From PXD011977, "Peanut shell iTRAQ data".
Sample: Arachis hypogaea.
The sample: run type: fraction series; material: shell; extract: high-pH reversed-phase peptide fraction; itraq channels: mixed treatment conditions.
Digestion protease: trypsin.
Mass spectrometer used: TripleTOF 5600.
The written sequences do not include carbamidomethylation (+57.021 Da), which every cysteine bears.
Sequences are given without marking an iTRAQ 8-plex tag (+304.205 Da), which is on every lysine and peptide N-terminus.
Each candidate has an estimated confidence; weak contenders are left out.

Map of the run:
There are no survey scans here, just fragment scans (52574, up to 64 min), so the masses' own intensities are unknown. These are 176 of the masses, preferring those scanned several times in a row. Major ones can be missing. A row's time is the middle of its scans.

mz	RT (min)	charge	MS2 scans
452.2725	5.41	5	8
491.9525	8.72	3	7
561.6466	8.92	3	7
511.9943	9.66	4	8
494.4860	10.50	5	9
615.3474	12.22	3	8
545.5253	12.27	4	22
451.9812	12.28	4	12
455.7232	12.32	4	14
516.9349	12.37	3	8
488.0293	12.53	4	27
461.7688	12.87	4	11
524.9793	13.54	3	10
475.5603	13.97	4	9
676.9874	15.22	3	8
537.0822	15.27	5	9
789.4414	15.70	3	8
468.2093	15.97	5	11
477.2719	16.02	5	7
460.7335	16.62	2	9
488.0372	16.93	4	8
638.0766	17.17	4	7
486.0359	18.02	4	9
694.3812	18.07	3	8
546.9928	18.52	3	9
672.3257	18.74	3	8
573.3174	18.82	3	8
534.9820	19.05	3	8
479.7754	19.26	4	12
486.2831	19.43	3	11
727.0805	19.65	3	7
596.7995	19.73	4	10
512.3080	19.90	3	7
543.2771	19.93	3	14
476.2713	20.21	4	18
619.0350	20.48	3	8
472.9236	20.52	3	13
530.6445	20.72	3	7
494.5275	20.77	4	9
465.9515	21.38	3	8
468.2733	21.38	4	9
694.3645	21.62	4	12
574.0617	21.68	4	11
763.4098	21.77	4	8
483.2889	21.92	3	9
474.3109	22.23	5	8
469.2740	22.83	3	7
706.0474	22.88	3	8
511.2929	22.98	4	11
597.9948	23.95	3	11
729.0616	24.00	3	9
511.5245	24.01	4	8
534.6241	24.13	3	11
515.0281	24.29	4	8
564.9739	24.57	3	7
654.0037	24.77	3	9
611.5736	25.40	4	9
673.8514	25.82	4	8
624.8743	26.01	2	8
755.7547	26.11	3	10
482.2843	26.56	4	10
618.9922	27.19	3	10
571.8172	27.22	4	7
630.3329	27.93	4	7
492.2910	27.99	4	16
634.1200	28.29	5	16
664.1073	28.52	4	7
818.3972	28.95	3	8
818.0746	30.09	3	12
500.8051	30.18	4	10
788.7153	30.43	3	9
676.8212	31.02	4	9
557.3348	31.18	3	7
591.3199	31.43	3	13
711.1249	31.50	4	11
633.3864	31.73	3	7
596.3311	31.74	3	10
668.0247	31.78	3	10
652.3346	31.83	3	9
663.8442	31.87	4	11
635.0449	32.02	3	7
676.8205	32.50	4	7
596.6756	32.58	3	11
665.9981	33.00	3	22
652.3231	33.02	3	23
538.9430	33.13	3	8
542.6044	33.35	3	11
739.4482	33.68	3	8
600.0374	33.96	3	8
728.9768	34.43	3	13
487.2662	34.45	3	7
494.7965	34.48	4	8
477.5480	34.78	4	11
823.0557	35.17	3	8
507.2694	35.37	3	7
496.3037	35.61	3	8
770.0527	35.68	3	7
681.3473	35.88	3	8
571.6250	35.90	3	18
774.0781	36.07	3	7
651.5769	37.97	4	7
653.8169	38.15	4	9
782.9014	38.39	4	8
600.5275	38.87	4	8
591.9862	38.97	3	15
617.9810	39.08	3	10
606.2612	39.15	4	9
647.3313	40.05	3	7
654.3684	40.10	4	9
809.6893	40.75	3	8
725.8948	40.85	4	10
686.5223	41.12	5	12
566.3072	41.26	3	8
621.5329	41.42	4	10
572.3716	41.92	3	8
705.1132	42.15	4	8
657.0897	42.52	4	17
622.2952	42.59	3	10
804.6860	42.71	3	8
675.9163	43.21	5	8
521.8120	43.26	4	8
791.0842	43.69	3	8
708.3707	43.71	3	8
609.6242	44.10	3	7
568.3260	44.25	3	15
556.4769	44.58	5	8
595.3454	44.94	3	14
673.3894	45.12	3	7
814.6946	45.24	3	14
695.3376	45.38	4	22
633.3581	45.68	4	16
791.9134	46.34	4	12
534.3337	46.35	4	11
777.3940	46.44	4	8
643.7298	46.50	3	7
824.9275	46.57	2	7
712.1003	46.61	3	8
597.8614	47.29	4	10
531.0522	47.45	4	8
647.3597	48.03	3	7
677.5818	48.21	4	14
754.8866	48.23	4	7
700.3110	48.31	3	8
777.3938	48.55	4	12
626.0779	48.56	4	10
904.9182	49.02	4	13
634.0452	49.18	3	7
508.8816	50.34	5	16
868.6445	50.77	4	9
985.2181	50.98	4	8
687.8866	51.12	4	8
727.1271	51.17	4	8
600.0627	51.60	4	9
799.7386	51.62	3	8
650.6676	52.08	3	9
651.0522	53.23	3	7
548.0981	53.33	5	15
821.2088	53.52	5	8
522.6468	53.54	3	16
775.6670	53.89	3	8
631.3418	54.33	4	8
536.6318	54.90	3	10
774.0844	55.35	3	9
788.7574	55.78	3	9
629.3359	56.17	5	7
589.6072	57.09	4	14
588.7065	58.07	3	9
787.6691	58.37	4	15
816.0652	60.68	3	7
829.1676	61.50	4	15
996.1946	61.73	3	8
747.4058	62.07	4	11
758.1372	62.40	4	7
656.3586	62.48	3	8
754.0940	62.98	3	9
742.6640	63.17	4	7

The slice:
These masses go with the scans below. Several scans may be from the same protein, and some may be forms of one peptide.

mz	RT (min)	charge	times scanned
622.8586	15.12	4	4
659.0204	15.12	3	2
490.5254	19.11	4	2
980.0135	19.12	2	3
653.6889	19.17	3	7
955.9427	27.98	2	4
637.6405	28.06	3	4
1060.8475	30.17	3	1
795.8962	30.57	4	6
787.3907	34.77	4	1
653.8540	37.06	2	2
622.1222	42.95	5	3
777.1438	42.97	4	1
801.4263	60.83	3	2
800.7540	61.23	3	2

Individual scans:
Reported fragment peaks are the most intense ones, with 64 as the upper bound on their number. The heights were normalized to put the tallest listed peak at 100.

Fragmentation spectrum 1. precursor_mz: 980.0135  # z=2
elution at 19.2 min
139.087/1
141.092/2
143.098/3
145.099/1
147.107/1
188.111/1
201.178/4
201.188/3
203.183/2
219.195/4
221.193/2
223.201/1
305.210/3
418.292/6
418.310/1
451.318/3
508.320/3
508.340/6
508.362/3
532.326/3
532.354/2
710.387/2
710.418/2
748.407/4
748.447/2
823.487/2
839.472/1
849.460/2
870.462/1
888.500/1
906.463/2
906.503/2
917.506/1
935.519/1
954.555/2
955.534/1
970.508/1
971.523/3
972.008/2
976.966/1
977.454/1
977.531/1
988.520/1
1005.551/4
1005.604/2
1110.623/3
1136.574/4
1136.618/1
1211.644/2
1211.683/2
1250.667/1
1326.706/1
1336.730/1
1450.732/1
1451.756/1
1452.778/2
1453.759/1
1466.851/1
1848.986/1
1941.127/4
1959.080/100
Fragment annotation: b(1)+ = 418.292 | y(2)+ = 508.340 | b(7)+ = 1005.551 | b(4)+ = 748.407 | b(8)+ = 1136.574 | prec-NH3++ = 971.523 | y(1)+ = 451.318 | whole tag = 305.210 | y(8)+ = 1110.623 | y(4)+ = 710.387 | y(9)+ = 1211.644 | b(5)+ = 849.460 | y(5)+ = 823.487 | b(11)+ = 1451.756 | y(10)+ = 1326.706 | b(7)-NH3+ = 988.520 | b(10)+ = 1336.730
ID: LNTDTGVMLSDGK (prob. 0.99)
From: Alcohol dehydrogenase 1 (Ahy_B08g094338, A0A444Y8L6)

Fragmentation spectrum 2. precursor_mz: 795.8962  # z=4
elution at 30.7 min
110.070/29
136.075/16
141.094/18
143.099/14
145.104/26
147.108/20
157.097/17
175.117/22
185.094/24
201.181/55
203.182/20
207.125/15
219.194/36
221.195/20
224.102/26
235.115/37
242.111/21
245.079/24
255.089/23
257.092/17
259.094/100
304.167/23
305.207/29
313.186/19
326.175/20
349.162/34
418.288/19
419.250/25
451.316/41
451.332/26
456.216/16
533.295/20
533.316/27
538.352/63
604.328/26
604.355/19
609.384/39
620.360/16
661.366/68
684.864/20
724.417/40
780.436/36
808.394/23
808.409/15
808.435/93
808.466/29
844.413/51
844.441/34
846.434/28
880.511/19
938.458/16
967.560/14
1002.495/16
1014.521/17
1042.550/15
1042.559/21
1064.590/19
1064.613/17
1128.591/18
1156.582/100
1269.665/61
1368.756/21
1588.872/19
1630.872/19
Fragment annotation: b(8)+ = 1156.582 | b(5)+ = 808.435 | b(4)+ = 661.366 | y(2)+ = 538.352 | b(9)+ = 1269.665 | y(1)+ = 451.316 | y(4)+ = 724.417 | y(3)+ = 609.384 | a(5)+ = 780.436 | int(PHN) = 349.162 | imm H = 110.070 | b(3)+ = 604.328 | b(1)+ = 419.250 | b(10)+ = 1368.756 | b(2)+ = 533.295 | b(10)++ = 684.864 | y(8)+ = 1064.590 | y(6)+ = 880.511 | a(8)+ = 1128.591 | b(7)+ = 1042.550
ID: NNAGFPHNIVFDEDEIPSGVDASK (prob. 0.99)
From: Plastocyanin (Ahy_A08g037709, A0A445BRM4)

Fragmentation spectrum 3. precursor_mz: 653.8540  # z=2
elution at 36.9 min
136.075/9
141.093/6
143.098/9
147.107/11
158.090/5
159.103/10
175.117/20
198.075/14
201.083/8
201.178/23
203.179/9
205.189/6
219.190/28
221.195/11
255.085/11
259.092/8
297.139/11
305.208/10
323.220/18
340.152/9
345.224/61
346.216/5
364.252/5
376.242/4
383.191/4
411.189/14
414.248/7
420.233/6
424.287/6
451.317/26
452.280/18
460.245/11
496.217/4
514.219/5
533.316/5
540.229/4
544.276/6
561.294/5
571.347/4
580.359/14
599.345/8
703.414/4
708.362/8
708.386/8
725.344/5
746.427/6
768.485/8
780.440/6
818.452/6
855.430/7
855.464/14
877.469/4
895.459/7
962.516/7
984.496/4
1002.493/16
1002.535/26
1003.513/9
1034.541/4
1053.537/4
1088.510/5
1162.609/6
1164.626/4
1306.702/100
Fragment annotation: prec+ = 1306.702 | y(3)+ = 345.224 | y(1)+ = 175.117 | b(1)+ = 452.280 | b(6)-NH3+ = 1002.493 | y(4)+ = 460.245 | whole tag = 305.208 | b(2)+ = 599.345 | y(6)+ = 708.362 | y(7)+ = 855.430 | y(5)-NH3+ = 544.276 | a(1)+ = 424.287 | y(1)-NH3+ = 158.090 | y(5)+ = 561.294 | a(2)+ = 571.347
ID: FFFTN[Deamidated]GLR (prob. 0.99)
From: Multicopper oxidase (Ahy_A09g042159, A0A445BEY2)

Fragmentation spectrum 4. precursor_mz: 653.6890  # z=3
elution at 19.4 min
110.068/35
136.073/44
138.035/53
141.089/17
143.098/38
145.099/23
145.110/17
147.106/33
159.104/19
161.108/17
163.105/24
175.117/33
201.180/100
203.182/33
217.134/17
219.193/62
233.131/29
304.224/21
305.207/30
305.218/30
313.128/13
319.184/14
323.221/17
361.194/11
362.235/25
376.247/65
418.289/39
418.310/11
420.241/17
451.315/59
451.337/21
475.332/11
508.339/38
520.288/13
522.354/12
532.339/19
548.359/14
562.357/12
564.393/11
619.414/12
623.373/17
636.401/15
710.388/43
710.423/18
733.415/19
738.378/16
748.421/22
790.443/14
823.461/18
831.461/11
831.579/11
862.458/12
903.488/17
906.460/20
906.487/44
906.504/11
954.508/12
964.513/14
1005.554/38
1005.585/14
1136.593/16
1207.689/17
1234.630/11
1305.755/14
The same neutral mass as scan 1, in a different charge state and at about the same time. Shared peaks include scan 1's b(1)+, b(4)+, b(7)+, b(8)+, y(1)+, y(2)+ and y(4)+.
Fragment annotation: y(1)+ = 451.315 | b(6)+ = 906.487 | y(4)+ = 710.388 | b(1)+ = 418.289 | y(2)+ = 508.339 | b(7)+ = 1005.554 | b(4)+ = 748.421 | b(2)+ = 532.339 | y(3)+ = 623.373 | b(8)+ = 1136.593 | y(6)+ = 954.508 | b(5)-H2O+ = 831.461
ID: LNTDTGVMLSDGK (prob. 0.99)
From: Alcohol dehydrogenase 1 (Ahy_B08g094338, A0A444Y8L6)

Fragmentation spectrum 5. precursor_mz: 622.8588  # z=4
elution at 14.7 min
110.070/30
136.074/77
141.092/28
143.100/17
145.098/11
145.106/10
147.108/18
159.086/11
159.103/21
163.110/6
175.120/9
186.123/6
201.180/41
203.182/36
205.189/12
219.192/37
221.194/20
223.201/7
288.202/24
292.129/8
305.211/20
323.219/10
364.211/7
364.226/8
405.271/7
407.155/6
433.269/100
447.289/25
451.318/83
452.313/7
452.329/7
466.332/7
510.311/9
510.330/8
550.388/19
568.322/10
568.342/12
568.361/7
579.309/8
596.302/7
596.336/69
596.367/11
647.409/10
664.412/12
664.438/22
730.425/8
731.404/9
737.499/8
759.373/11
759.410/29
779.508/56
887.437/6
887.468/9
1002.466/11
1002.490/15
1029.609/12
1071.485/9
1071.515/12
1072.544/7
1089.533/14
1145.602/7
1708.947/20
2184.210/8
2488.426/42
Fragment annotation: nothing assigned
ID: no reliable match

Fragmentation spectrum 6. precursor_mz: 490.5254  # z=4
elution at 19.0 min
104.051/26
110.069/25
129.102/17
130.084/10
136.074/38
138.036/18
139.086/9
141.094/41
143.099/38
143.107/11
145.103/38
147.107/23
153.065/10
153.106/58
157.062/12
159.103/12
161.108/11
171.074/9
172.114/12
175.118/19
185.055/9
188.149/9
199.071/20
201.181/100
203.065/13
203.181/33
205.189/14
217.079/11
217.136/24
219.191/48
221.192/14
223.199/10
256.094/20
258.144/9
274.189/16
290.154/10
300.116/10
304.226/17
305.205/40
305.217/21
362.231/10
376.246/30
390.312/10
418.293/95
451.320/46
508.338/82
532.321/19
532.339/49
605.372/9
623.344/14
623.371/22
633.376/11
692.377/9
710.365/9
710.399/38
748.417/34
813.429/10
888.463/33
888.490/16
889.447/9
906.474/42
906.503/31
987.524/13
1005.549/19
The same neutral mass as scan 4, at another charge and at about the same time. Shared peaks include that scan's b(2)+, b(4)+, b(6)+, b(7)+, y(1)+, y(2)+, y(3)+ and y(4)+.
Fragment annotation: b(1)+ = 418.293 | y(2)+ = 508.338 | b(2)+ = 532.339 | y(1)+ = 451.320 | b(6)+ = 906.474 | y(4)+ = 710.399 | b(4)+ = 748.417 | b(6)-H2O+ = 888.463 | imm M = 104.051 | y(3)+ = 623.371 | b(7)+ = 1005.549 | b(7)-H2O+ = 987.524 | b(3)+ = 633.376 | int(TGV) = 258.144 | y(4)-H2O+ = 692.377 | b(6)-NH3+ = 889.447
ID: LNTDTGVMLSDGK (prob. 0.99)
From: Alcohol dehydrogenase 1 (Ahy_B08g094338, A0A444Y8L6)

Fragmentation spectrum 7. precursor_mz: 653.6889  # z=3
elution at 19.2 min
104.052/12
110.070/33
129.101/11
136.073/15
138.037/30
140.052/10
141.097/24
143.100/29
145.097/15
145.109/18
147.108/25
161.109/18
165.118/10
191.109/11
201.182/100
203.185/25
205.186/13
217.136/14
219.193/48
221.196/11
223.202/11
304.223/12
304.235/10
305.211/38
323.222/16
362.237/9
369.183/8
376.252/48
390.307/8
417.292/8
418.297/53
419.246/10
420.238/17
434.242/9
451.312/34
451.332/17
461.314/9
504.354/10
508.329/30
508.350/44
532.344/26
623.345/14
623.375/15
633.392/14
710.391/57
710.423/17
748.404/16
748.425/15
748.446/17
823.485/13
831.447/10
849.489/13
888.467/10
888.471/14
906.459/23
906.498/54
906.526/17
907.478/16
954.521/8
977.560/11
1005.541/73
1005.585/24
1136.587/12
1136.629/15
Same precursor as scan 4 and at about the same time. Shared peaks include that scan's b(4)+, b(6)+, b(7)+, b(8)+, y(1)+, y(3)+, y(4)+ and y(6)+.
Fragment annotation: b(7)+ = 1005.541 | y(4)+ = 710.391 | b(6)+ = 906.498 | b(1)+ = 418.297 | whole tag = 305.211 | y(1)+ = 451.312 | b(2)+ = 532.344 | b(4)+ = 748.404 | y(3)+ = 623.375 | b(3)+ = 633.392 | b(6)-H2O+ = 888.471 | y(5)+ = 823.485 | b(8)+ = 1136.587 | imm M = 104.052 | a(7)+ = 977.560 | b(5)-H2O+ = 831.447 | a(2)+ = 504.354 | a(1)+ = 390.307 | y(6)+ = 954.521
ID: LNTDTGVMLSDGK (prob. 0.99)
From: Alcohol dehydrogenase 1 (Ahy_B08g094338, A0A444Y8L6)

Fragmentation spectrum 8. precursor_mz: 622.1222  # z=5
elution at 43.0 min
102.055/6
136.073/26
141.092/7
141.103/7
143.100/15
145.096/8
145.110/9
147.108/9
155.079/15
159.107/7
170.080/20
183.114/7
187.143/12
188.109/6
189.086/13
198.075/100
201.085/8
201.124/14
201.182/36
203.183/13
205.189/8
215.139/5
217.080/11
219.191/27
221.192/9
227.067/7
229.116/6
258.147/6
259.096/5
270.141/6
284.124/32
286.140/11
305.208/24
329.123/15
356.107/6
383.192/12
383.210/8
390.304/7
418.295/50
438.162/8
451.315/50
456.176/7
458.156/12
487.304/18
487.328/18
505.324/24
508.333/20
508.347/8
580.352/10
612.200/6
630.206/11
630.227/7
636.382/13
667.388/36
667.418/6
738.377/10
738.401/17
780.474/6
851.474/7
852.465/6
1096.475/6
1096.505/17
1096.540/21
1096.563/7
Fragment annotation: b(1)+ = 418.295 | y(1)+ = 451.315 | y(3)+ = 667.388 | int(PGE) = 284.124 | imm Y = 136.073 | b(2)+ = 505.324 | whole tag = 305.208 | b(7)+ = 1096.505 | int(LN[Deamidated]GP) = 383.192 | int(LN[Deamidated]G) = 286.140 | y(2)+ = 580.352 | a(1)+ = 390.304 | y(4)+ = 780.474 | imm E = 102.055
ID: ISMSEEDLLN[Deamidated]GPGEVYSVTLSEK (prob. 0.60); ISMSEEDLLNGPGEVYSVTLSEK selected as M+1 (prob. 0.30)
Either deamidation, or the instrument picked a heavier isotope.
From: Plastocyanin (Ahy_A08g037709, A0A445BRM4)

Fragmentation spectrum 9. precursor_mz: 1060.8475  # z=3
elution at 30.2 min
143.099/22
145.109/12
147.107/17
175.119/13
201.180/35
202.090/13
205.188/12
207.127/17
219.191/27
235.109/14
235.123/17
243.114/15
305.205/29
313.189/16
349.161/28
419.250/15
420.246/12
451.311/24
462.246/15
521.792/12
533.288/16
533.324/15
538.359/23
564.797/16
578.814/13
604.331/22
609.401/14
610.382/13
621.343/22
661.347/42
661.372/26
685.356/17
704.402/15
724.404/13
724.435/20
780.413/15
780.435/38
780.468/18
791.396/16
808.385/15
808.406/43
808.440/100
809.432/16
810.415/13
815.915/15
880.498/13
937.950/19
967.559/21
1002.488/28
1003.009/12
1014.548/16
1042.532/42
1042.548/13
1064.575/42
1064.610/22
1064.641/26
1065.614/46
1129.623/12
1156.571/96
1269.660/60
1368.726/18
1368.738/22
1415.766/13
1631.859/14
The same neutral mass as scan 2, in a different charge state. The peaks in common include that scan's b(8)+, b(9)+, b(10)+, y(1)+, y(2)+, y(4)+, y(6)+ and y(8)+.
Fragment annotation: b(5)+ = 808.440 | b(8)+ = 1156.571 | b(9)+ = 1269.660 | y(8)+ = 1064.575 | b(4)+ = 661.347 | b(7)+ = 1042.532 | b(15)++ = 1002.488 | int(PHN) = 349.161 | y(1)+ = 451.311 | y(2)+ = 538.359 | b(10)+ = 1368.738 | b(3)+ = 604.331 | b(14)++ = 937.950 | b(2)+ = 533.288 | b(5)-NH3+ = 791.396 | b(12)++ = 815.915 | int(PHNI) = 462.246 | b(1)+ = 419.250 | y(4)+ = 724.404 | y(6)+ = 880.498
ID: NNAGFPHNIVFDEDEIPSGVDASK (prob. 0.99)
From: Plastocyanin (Ahy_A08g037709, A0A445BRM4)

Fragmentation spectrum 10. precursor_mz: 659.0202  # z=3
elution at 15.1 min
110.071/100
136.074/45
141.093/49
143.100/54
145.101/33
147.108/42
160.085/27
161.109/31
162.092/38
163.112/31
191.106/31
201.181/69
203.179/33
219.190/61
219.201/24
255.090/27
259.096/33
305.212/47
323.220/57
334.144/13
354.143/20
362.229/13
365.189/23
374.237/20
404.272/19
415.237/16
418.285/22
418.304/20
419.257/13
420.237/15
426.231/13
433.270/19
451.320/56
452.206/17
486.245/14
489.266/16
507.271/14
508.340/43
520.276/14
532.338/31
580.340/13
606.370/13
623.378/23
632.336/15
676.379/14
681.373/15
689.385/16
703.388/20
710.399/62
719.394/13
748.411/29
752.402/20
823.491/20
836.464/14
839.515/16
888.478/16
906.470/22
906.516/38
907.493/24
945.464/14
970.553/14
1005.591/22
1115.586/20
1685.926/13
Relative to scan 6, the neutral mass is about 15.97 Da heavier. The peaks in common include scan 6's b(1)+, b(2)+, b(4)+, b(6)+, y(1)+, y(2)+, y(3)+ and y(4)+.
Fragment annotation: y(4)+ = 710.399 | y(1)+ = 451.320 | whole tag = 305.212 | y(2)+ = 508.340 | y(6)-CH4SO+ = 906.516 | b(2)+ = 532.338 | b(4)+ = 748.411 | y(3)+ = 623.378 | y(7)-CH4SO+ = 1005.591 | b(6)+ = 906.470 | y(5)+ = 823.491 | b(1)+ = 418.304 | b(6)-H2O+ = 888.478
ID: LNTDTGVM[Oxidation]LSDGK (prob. 0.99)
From: Alcohol dehydrogenase 1 (Ahy_B08g094338, A0A444Y8L6)

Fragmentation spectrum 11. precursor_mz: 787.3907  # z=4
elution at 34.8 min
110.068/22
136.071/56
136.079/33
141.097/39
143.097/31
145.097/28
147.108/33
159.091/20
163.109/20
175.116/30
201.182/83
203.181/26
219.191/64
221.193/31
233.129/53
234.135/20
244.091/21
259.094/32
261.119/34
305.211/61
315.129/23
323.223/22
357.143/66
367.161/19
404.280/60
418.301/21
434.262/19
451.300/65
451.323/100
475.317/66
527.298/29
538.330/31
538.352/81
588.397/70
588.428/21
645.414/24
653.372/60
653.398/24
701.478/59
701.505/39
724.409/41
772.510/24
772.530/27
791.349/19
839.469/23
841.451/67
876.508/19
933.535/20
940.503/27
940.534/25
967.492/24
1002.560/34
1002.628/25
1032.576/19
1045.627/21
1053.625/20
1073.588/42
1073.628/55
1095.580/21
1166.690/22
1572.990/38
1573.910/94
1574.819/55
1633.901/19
Fragment annotation: y(1)+ = 451.323 | y(2)+ = 538.352 | b(3)+ = 588.397 | b(2)+ = 475.317 | whole tag = 305.211 | y(3)+ = 653.372 | b(1)+ = 404.280 | b(4)+ = 701.478 | b(8)+ = 1073.628 | y(4)+ = 724.409 | b(7)+ = 1002.560 | b(5)+ = 772.530 | y(6)+ = 967.492 | int(NEA) = 315.129
ID: VAILAN[Deamidated]DAPYPYPSGDMVNEAN[Deamidated]SK (prob. 0.80); VAILANDAPYPYPSGDMVNEAN[Deamidated]SK selected as M+1 (prob. 0.15)
Either deamidation, or the instrument picked a heavier isotope.
From: Multicopper oxidase (Ahy_A09g042159, A0A445BEY2)

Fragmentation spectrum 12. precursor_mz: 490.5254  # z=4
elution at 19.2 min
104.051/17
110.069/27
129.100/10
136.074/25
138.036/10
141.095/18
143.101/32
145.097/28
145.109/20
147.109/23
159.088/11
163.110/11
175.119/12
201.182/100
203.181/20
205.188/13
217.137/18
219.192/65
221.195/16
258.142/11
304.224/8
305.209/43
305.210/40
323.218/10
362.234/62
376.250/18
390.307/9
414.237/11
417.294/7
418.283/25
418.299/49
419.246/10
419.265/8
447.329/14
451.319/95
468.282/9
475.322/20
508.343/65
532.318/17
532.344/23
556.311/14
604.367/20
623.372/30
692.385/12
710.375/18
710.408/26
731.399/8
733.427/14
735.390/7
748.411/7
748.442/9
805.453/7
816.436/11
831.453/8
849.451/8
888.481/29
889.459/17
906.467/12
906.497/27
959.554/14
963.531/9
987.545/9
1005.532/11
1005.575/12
The same precursor as scan 6 and at about the same time. Recurring here: scan 6's b(1)+, b(2)+, b(4)+, b(7)+, y(1)+, y(2)+, y(3)+ and y(4)+.
Fragment annotation: y(1)+ = 451.319 | y(2)+ = 508.343 | b(1)+ = 418.299 | y(3)+ = 623.372 | b(6)-H2O+ = 888.481 | b(6)+ = 906.497 | y(4)+ = 710.408 | b(2)+ = 532.344 | imm M = 104.051 | b(6)-NH3+ = 889.459 | y(4)-H2O+ = 692.385 | b(7)+ = 1005.532 | a(1)+ = 390.307 | b(7)-H2O+ = 987.545 | b(5)+ = 849.451 | b(4)-NH3+ = 731.399 | b(5)-H2O+ = 831.453 | b(4)+ = 748.411
ID: LNTDTGVMLSDGK (prob. 0.99)
From: Alcohol dehydrogenase 1 (Ahy_B08g094338, A0A444Y8L6)

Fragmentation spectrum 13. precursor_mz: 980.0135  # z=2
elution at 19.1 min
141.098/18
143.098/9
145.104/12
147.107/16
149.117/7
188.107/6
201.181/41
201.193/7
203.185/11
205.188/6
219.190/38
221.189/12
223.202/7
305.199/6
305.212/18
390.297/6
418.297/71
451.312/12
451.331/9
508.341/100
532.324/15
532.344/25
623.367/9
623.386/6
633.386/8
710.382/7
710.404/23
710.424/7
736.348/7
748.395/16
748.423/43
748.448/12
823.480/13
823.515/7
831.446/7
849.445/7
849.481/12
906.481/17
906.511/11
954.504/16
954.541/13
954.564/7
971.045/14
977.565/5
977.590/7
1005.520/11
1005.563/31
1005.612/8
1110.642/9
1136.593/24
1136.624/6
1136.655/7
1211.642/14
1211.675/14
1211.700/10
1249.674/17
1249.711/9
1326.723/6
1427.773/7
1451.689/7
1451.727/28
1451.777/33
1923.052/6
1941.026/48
The same precursor as scan 1 and at about the same time. Recurring here: scan 1's b(5)+, b(7)+, b(8)+, b(11)+, y(1)+, y(2)+, y(4)+ and y(5)+.
Fragment annotation: y(2)+ = 508.341 | b(1)+ = 418.297 | b(4)+ = 748.423 | b(7)+ = 1005.563 | b(11)+ = 1451.727 | b(2)+ = 532.344 | b(8)+ = 1136.593 | y(4)+ = 710.404 | whole tag = 305.212 | b(9)+ = 1249.674 | b(6)+ = 906.481 | prec-H2O++ = 971.045 | y(9)+ = 1211.675 | y(6)+ = 954.541 | y(5)+ = 823.480 | y(1)+ = 451.312 | y(3)+ = 623.367 | b(3)+ = 633.386 | b(5)+ = 849.445 | b(5)-H2O+ = 831.446 | a(1)+ = 390.297
ID: LNTDTGVMLSDGK (prob. 0.99)
From: Alcohol dehydrogenase 1 (Ahy_B08g094338, A0A444Y8L6)

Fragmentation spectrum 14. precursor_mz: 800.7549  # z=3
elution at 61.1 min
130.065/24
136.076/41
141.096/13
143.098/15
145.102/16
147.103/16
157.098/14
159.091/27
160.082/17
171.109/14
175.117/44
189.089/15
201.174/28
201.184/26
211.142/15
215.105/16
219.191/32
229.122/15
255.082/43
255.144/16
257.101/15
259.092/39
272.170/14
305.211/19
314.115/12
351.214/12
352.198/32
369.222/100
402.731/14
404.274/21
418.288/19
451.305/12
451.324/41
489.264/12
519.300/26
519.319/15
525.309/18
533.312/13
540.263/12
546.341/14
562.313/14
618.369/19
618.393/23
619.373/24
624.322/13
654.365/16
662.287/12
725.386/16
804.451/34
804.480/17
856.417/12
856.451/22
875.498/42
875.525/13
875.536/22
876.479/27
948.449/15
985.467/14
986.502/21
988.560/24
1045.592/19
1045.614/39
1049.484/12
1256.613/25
Fragment annotation: y(3)+ = 369.222 | y(1)+ = 175.117 | b(5)+ = 875.498 | b(4)+ = 804.451 | y(3)-NH3+ = 352.198 | imm W = 159.091 | b(2)+ = 519.300 | y(12)+ = 1256.613 | b(6)+ = 988.560 | b(1)+ = 404.274 | b(3)+ = 618.369 | b(7)+ = 1045.592 | whole tag = 305.211 | y(5)+ = 525.309 | y(2)-NH3+ = 255.144 | y(6)+ = 654.365 | y(7)+ = 725.386 | y(9)+ = 985.467 | y(2)+ = 272.170 | y(8)+ = 856.417
ID: VDVWALGVSAIEMAEGVPPR (prob. 0.99)
From: non-specific serine/threonine protein kinase (Ahy_A03g015065, A0A445DZD4)

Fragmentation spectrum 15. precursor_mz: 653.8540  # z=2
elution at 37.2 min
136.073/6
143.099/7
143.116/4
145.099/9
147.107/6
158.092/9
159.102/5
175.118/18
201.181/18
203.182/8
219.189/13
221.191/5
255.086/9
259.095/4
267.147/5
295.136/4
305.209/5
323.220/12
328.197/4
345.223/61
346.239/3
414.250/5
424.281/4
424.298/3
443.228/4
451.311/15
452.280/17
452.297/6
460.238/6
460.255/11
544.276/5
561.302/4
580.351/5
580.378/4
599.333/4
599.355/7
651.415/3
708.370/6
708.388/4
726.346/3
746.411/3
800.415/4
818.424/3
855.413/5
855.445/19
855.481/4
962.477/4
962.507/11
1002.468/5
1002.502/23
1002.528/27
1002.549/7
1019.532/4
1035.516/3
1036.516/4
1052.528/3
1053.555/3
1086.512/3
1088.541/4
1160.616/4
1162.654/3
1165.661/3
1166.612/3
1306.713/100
Same precursor as scan 3 and at about the same time. Shared peaks include that scan's b(1)+, b(2)+, y(1)+, y(3)+, y(4)+, y(5)+, y(6)+ and y(7)+.
Fragment annotation: prec+ = 1306.713 | y(3)+ = 345.223 | b(6)-NH3+ = 1002.502 | y(7)+ = 855.445 | y(1)+ = 175.118 | b(1)+ = 452.280 | y(4)+ = 460.255 | b(5)+ = 962.507 | y(1)-NH3+ = 158.092 | b(2)+ = 599.355 | y(6)+ = 708.370 | y(5)-NH3+ = 544.276 | y(3)-NH3+ = 328.197 | a(1)+ = 424.281 | y(4)-NH3+ = 443.228 | y(5)+ = 561.302 | b(6)+ = 1019.532 | b(3)+ = 746.411
ID: FFFTN[Deamidated]GLR (prob. 0.99)
From: Multicopper oxidase (Ahy_A09g042159, A0A445BEY2)

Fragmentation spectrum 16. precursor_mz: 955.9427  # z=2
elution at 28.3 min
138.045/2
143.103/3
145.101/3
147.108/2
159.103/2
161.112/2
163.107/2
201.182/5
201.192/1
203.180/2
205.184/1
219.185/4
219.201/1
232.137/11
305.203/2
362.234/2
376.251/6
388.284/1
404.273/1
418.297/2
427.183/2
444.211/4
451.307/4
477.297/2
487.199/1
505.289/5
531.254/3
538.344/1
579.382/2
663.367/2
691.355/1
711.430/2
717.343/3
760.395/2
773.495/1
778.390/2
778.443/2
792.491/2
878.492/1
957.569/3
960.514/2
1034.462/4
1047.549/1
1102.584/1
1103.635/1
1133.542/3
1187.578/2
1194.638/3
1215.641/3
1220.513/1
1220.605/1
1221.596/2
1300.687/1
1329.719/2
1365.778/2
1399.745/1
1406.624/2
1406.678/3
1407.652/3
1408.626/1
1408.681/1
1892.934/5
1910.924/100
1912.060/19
Fragment annotation: prec+ = 1910.924 | y(2)+ = 232.137 | b(1)+ = 376.251 | b(2)+ = 505.289 | y(9)+ = 1034.462 | y(4)+ = 444.211 | y(6)+ = 717.343 | y(5)+ = 531.254 | y(10)+ = 1133.542 | b(6)-H2O+ = 960.514 | a(3)+ = 663.367 | a(2)+ = 477.297 | b(4)-H2O+ = 760.395 | b(4)+ = 778.390 | y(12)+ = 1406.624 | b(7)-H2O+ = 1047.549
ID: AEWSVTSEWSPDGR (prob. 0.99)
From: Eukaryotic translation initiation factor 2A (Ahy_B10g102878, A0A444X2Q7)

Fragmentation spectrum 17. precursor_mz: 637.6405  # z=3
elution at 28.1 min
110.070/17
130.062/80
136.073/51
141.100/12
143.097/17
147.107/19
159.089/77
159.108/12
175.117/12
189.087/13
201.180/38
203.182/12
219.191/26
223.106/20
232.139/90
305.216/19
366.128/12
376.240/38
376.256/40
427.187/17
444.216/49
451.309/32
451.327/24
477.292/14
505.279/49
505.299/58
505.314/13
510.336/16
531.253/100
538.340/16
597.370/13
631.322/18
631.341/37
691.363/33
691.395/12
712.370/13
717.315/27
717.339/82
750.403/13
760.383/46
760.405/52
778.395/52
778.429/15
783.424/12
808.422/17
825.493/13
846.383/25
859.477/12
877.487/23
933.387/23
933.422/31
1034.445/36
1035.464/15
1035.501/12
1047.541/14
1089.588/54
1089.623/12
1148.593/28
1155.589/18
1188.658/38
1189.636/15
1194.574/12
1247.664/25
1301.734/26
The same neutral mass as scan 16, in a different charge state and at about the same time. Shared peaks include scan 16's b(1)+, b(2)+, b(4)+, y(2)+, y(4)+, y(5)+, y(6)+ and y(9)+.
Fragment annotation: y(5)+ = 531.253 | y(2)+ = 232.139 | y(6)+ = 717.339 | imm W = 159.089 | b(2)+ = 505.299 | b(4)+ = 778.395 | y(4)+ = 444.216 | b(4)-H2O+ = 760.383 | b(1)+ = 376.256 | y(9)+ = 1034.445 | b(3)+ = 691.363 | y(8)+ = 933.422 | y(7)+ = 846.383 | b(5)+ = 877.487 | y(4)-NH3+ = 427.187 | b(7)-H2O+ = 1047.541 | a(2)+ = 477.292 | int(TS) = 189.087 | a(4)+ = 750.403 | y(1)+ = 175.117 | b(5)-H2O+ = 859.477 | b(8)+ = 1194.574
ID: AEWSVTSEWSPDGR (prob. 0.99)
From: Eukaryotic translation initiation factor 2A (Ahy_B10g102878, A0A444X2Q7)

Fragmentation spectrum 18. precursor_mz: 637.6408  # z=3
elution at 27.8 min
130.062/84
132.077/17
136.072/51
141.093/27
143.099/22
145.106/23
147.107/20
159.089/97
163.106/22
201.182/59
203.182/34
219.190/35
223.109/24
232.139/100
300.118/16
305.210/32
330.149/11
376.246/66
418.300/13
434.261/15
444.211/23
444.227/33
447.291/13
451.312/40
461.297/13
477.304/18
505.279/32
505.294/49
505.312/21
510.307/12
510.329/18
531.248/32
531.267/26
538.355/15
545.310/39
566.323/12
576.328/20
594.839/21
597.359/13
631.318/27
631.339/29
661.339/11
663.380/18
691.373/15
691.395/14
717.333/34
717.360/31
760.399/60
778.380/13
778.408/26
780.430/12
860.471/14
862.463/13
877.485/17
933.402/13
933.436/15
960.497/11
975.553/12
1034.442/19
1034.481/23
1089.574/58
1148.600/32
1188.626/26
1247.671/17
Same precursor as scan 17 and at about the same time. Shared peaks include scan 17's b(4)+, b(5)+, y(2)+, y(4)+, y(5)+, y(6)+, y(8)+ and y(9)+.
Fragment annotation: y(2)+ = 232.139 | imm W = 159.089 | b(1)+ = 376.246 | b(4)-H2O+ = 760.399 | b(2)+ = 505.294 | y(6)+ = 717.333 | y(4)+ = 444.227 | y(5)+ = 531.248 | b(4)+ = 778.408 | y(9)+ = 1034.442 | a(2)+ = 477.304 | a(3)+ = 663.380 | b(5)+ = 877.485 | int(SPD) = 300.118 | b(3)+ = 691.373 | y(8)+ = 933.402 | b(6)-H2O+ = 960.497
ID: AEWSVTSEWSPDGR (prob. 0.99)
From: Eukaryotic translation initiation factor 2A (Ahy_B10g102878, A0A444X2Q7)

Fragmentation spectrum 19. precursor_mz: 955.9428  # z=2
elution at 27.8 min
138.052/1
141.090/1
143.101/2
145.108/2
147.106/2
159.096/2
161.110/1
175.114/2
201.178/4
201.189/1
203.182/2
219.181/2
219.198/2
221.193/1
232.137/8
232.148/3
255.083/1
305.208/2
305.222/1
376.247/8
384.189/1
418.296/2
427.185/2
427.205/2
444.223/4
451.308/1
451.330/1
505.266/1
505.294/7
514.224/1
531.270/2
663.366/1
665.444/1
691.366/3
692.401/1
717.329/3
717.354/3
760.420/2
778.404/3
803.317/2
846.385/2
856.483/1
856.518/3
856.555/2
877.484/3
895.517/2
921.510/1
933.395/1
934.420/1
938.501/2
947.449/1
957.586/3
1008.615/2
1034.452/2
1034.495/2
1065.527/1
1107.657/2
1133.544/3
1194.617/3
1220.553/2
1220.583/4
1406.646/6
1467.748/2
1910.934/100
The same precursor as scan 16. The peaks in common include scan 16's b(2)+, b(4)+, y(2)+, y(4)+, y(6)+, y(9)+, y(10)+ and y(12)+.
Fragment annotation: y(2)+ = 232.137 | b(1)+ = 376.247 | b(2)+ = 505.294 | y(12)+ = 1406.646 | y(4)+ = 444.223 | b(4)+ = 778.404 | b(8)+ = 1194.617 | b(5)+ = 877.484 | y(6)+ = 717.329 | b(3)+ = 691.366 | y(10)+ = 1133.544 | y(9)+ = 1034.452 | y(11)+ = 1220.553 | y(4)-NH3+ = 427.185 | y(7)+ = 846.385 | a(3)+ = 663.366 | y(8)+ = 933.395 | y(5)-NH3+ = 514.224 | prec-NH3++ = 947.449
ID: AEWSVTSEWSPDGR (prob. 0.99)
From: Eukaryotic translation initiation factor 2A (Ahy_B10g102878, A0A444X2Q7)

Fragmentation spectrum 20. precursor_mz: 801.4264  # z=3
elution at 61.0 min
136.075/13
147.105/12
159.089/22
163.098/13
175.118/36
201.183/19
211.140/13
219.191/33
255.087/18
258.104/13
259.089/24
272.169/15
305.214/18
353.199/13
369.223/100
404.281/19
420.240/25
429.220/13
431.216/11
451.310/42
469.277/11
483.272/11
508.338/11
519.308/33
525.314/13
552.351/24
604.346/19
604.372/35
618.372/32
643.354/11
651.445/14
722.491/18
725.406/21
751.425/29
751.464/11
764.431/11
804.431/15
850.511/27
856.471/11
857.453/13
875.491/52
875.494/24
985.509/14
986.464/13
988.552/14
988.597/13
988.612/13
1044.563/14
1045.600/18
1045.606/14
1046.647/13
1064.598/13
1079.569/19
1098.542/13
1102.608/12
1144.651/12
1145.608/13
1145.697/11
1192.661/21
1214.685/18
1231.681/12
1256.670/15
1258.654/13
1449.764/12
Fragment annotation: y(3)+ = 369.223 | y(1)+ = 175.118 | b(2)+ = 519.308 | b(3)+ = 618.372 | b(5)+ = 875.494 | y(7)+ = 725.406 | b(1)+ = 404.281 | b(7)+ = 1045.600 | whole tag = 305.214 | y(2)+ = 272.169 | y(5)+ = 525.314 | y(10)+ = 1098.542 | b(9)+ = 1231.681 | b(8)+ = 1144.651
ID: VDVWALGVSAIEMAEGVPPR selected as M+2 (prob. 0.99)
From: non-specific serine/threonine protein kinase (Ahy_A03g015065, A0A445DZD4)

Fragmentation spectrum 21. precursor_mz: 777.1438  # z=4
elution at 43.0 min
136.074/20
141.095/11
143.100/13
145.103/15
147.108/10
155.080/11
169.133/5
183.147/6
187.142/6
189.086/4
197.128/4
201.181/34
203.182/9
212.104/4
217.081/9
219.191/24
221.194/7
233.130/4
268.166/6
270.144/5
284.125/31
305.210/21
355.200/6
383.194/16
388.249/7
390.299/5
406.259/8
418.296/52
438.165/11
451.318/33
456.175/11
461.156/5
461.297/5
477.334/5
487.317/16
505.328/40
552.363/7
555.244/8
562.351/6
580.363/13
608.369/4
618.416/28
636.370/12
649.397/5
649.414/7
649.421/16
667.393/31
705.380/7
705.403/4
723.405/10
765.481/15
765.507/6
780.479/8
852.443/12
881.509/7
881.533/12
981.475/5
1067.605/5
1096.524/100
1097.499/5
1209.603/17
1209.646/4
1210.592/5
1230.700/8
Fragment annotation: b(7)+ = 1096.524 | b(1)+ = 418.296 | b(2)+ = 505.328 | y(1)+ = 451.318 | y(3)+ = 667.393 | int(PGE) = 284.125 | imm Y = 136.074 | b(8)+ = 1209.603 | b(2)-H2O+ = 487.317 | int(PGEV) = 383.194 | y(2)+ = 580.363 | b(5)+ = 852.443 | b(3)+ = 636.370 | y(5)+ = 881.533 | int(GP) = 155.080 | b(4)+ = 723.405 | int(SE) = 217.081 | y(4)+ = 780.479 | y(8)+ = 1230.700 | b(4)-H2O+ = 705.380 | y(2)-H2O+ = 562.351 | b(6)+ = 981.475 | a(1)+ = 390.299 | a(2)+ = 477.334 | y(7)+ = 1067.605 | int(SE-CO) = 189.086 | a(3)+ = 608.369 | int(GPG) = 212.104
ID: ISMSEEDLLNGPGEVYSVTLSEK (prob. 0.99)
From: Plastocyanin (Ahy_A08g037709, A0A445BRM4)

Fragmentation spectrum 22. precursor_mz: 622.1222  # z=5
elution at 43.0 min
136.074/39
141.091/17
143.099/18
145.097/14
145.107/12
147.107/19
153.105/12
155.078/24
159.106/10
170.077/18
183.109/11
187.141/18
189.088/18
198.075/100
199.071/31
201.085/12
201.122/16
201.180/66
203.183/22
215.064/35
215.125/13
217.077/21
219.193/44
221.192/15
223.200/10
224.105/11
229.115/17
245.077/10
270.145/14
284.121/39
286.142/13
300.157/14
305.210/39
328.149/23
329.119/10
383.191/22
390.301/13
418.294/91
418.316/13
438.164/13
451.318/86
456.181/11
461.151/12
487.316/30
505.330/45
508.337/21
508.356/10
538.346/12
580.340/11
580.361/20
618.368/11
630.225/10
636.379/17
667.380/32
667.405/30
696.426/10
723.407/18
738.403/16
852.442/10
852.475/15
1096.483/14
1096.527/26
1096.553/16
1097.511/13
Relative to scan 21, this peptide measures about 1.03 Da heavier. Recurring here: scan 21's b(2)+, b(3)+, b(4)+, b(5)+, b(7)+, y(1)+, y(2)+ and y(3)+.
Fragment annotation: b(1)+ = 418.294 | y(1)+ = 451.318 | b(2)+ = 505.330 | imm Y = 136.074 | b(2)-H2O+ = 487.316 | y(3)+ = 667.405 | b(7)+ = 1096.527 | int(LN[Deamidated]GP) = 383.191 | y(2)+ = 580.361 | b(4)+ = 723.407 | b(3)+ = 636.379 | a(1)+ = 390.301 | int(LN[Deamidated]G) = 286.142 | int(SEED) = 461.151 | b(3)-H2O+ = 618.368 | b(5)+ = 852.442
ID: ISMSEEDLLN[Deamidated]GPGEVYSVTLSEK (prob. 0.60); ISMSEEDLLNGPGEVYSVTLSEK selected as M+1 (prob. 0.30)
Either deamidation, or the instrument picked a heavier isotope.
From: Plastocyanin (Ahy_A08g037709, A0A445BRM4)

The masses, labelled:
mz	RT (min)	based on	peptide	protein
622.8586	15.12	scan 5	unknown	-
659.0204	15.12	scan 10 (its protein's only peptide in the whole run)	LNTDTGVM[Oxidation]LSDGK	Alcohol dehydrogenase 1 (A0A444Y8L6) (rests on one peptide)
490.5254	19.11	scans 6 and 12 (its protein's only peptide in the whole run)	LNTDTGVMLSDGK	Alcohol dehydrogenase 1 (A0A444Y8L6) (rests on one peptide)
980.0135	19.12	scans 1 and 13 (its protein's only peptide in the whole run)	LNTDTGVMLSDGK	Alcohol dehydrogenase 1 (A0A444Y8L6) (rests on one peptide)
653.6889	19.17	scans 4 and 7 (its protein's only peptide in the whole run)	LNTDTGVMLSDGK	Alcohol dehydrogenase 1 (A0A444Y8L6) (rests on one peptide)
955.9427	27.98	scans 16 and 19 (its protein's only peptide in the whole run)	AEWSVTSEWSPDGR	Eukaryotic translation initiation factor 2A (A0A444X2Q7) (rests on one peptide)
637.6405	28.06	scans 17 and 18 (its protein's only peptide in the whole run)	AEWSVTSEWSPDGR	Eukaryotic translation initiation factor 2A (A0A444X2Q7) (rests on one peptide)
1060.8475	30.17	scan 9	NNAGFPHNIVFDEDEIPSGVDASK	Plastocyanin (A0A445BRM4)
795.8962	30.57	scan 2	NNAGFPHNIVFDEDEIPSGVDASK	Plastocyanin (A0A445BRM4)
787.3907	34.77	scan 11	VAILAN[Deamidated]DAPYPYPSGDMVNEAN[Deamidated]SK (uncertain)	Multicopper oxidase (A0A445BEY2)
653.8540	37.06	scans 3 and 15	FFFTN[Deamidated]GLR	Multicopper oxidase (A0A445BEY2)
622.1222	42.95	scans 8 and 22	ISMSEEDLLN[Deamidated]GPGEVYSVTLSEK (uncertain)	Plastocyanin (A0A445BRM4)
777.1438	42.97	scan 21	ISMSEEDLLNGPGEVYSVTLSEK	Plastocyanin (A0A445BRM4)
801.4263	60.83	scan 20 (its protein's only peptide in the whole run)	VDVWALGVSAIEMAEGVPPR selected as M+2	non-specific serine/threonine protein kinase (A0A445DZD4) (rests on one peptide)
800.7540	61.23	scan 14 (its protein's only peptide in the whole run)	VDVWALGVSAIEMAEGVPPR	non-specific serine/threonine protein kinase (A0A445DZD4) (rests on one peptide)

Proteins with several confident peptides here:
- Scans 2, 8, 9, 21 and 22: 2 peptides of Plastocyanin (Ahy_A08g037709, A0A445BRM4). These scans cover residues 102-148 of its 170 residues.
- Scans 3, 11 and 15: 2 peptides of Multicopper oxidase (Ahy_A09g042159, A0A445BEY2). These scans cover residues 304-311 and 352-375 of its 576 residues.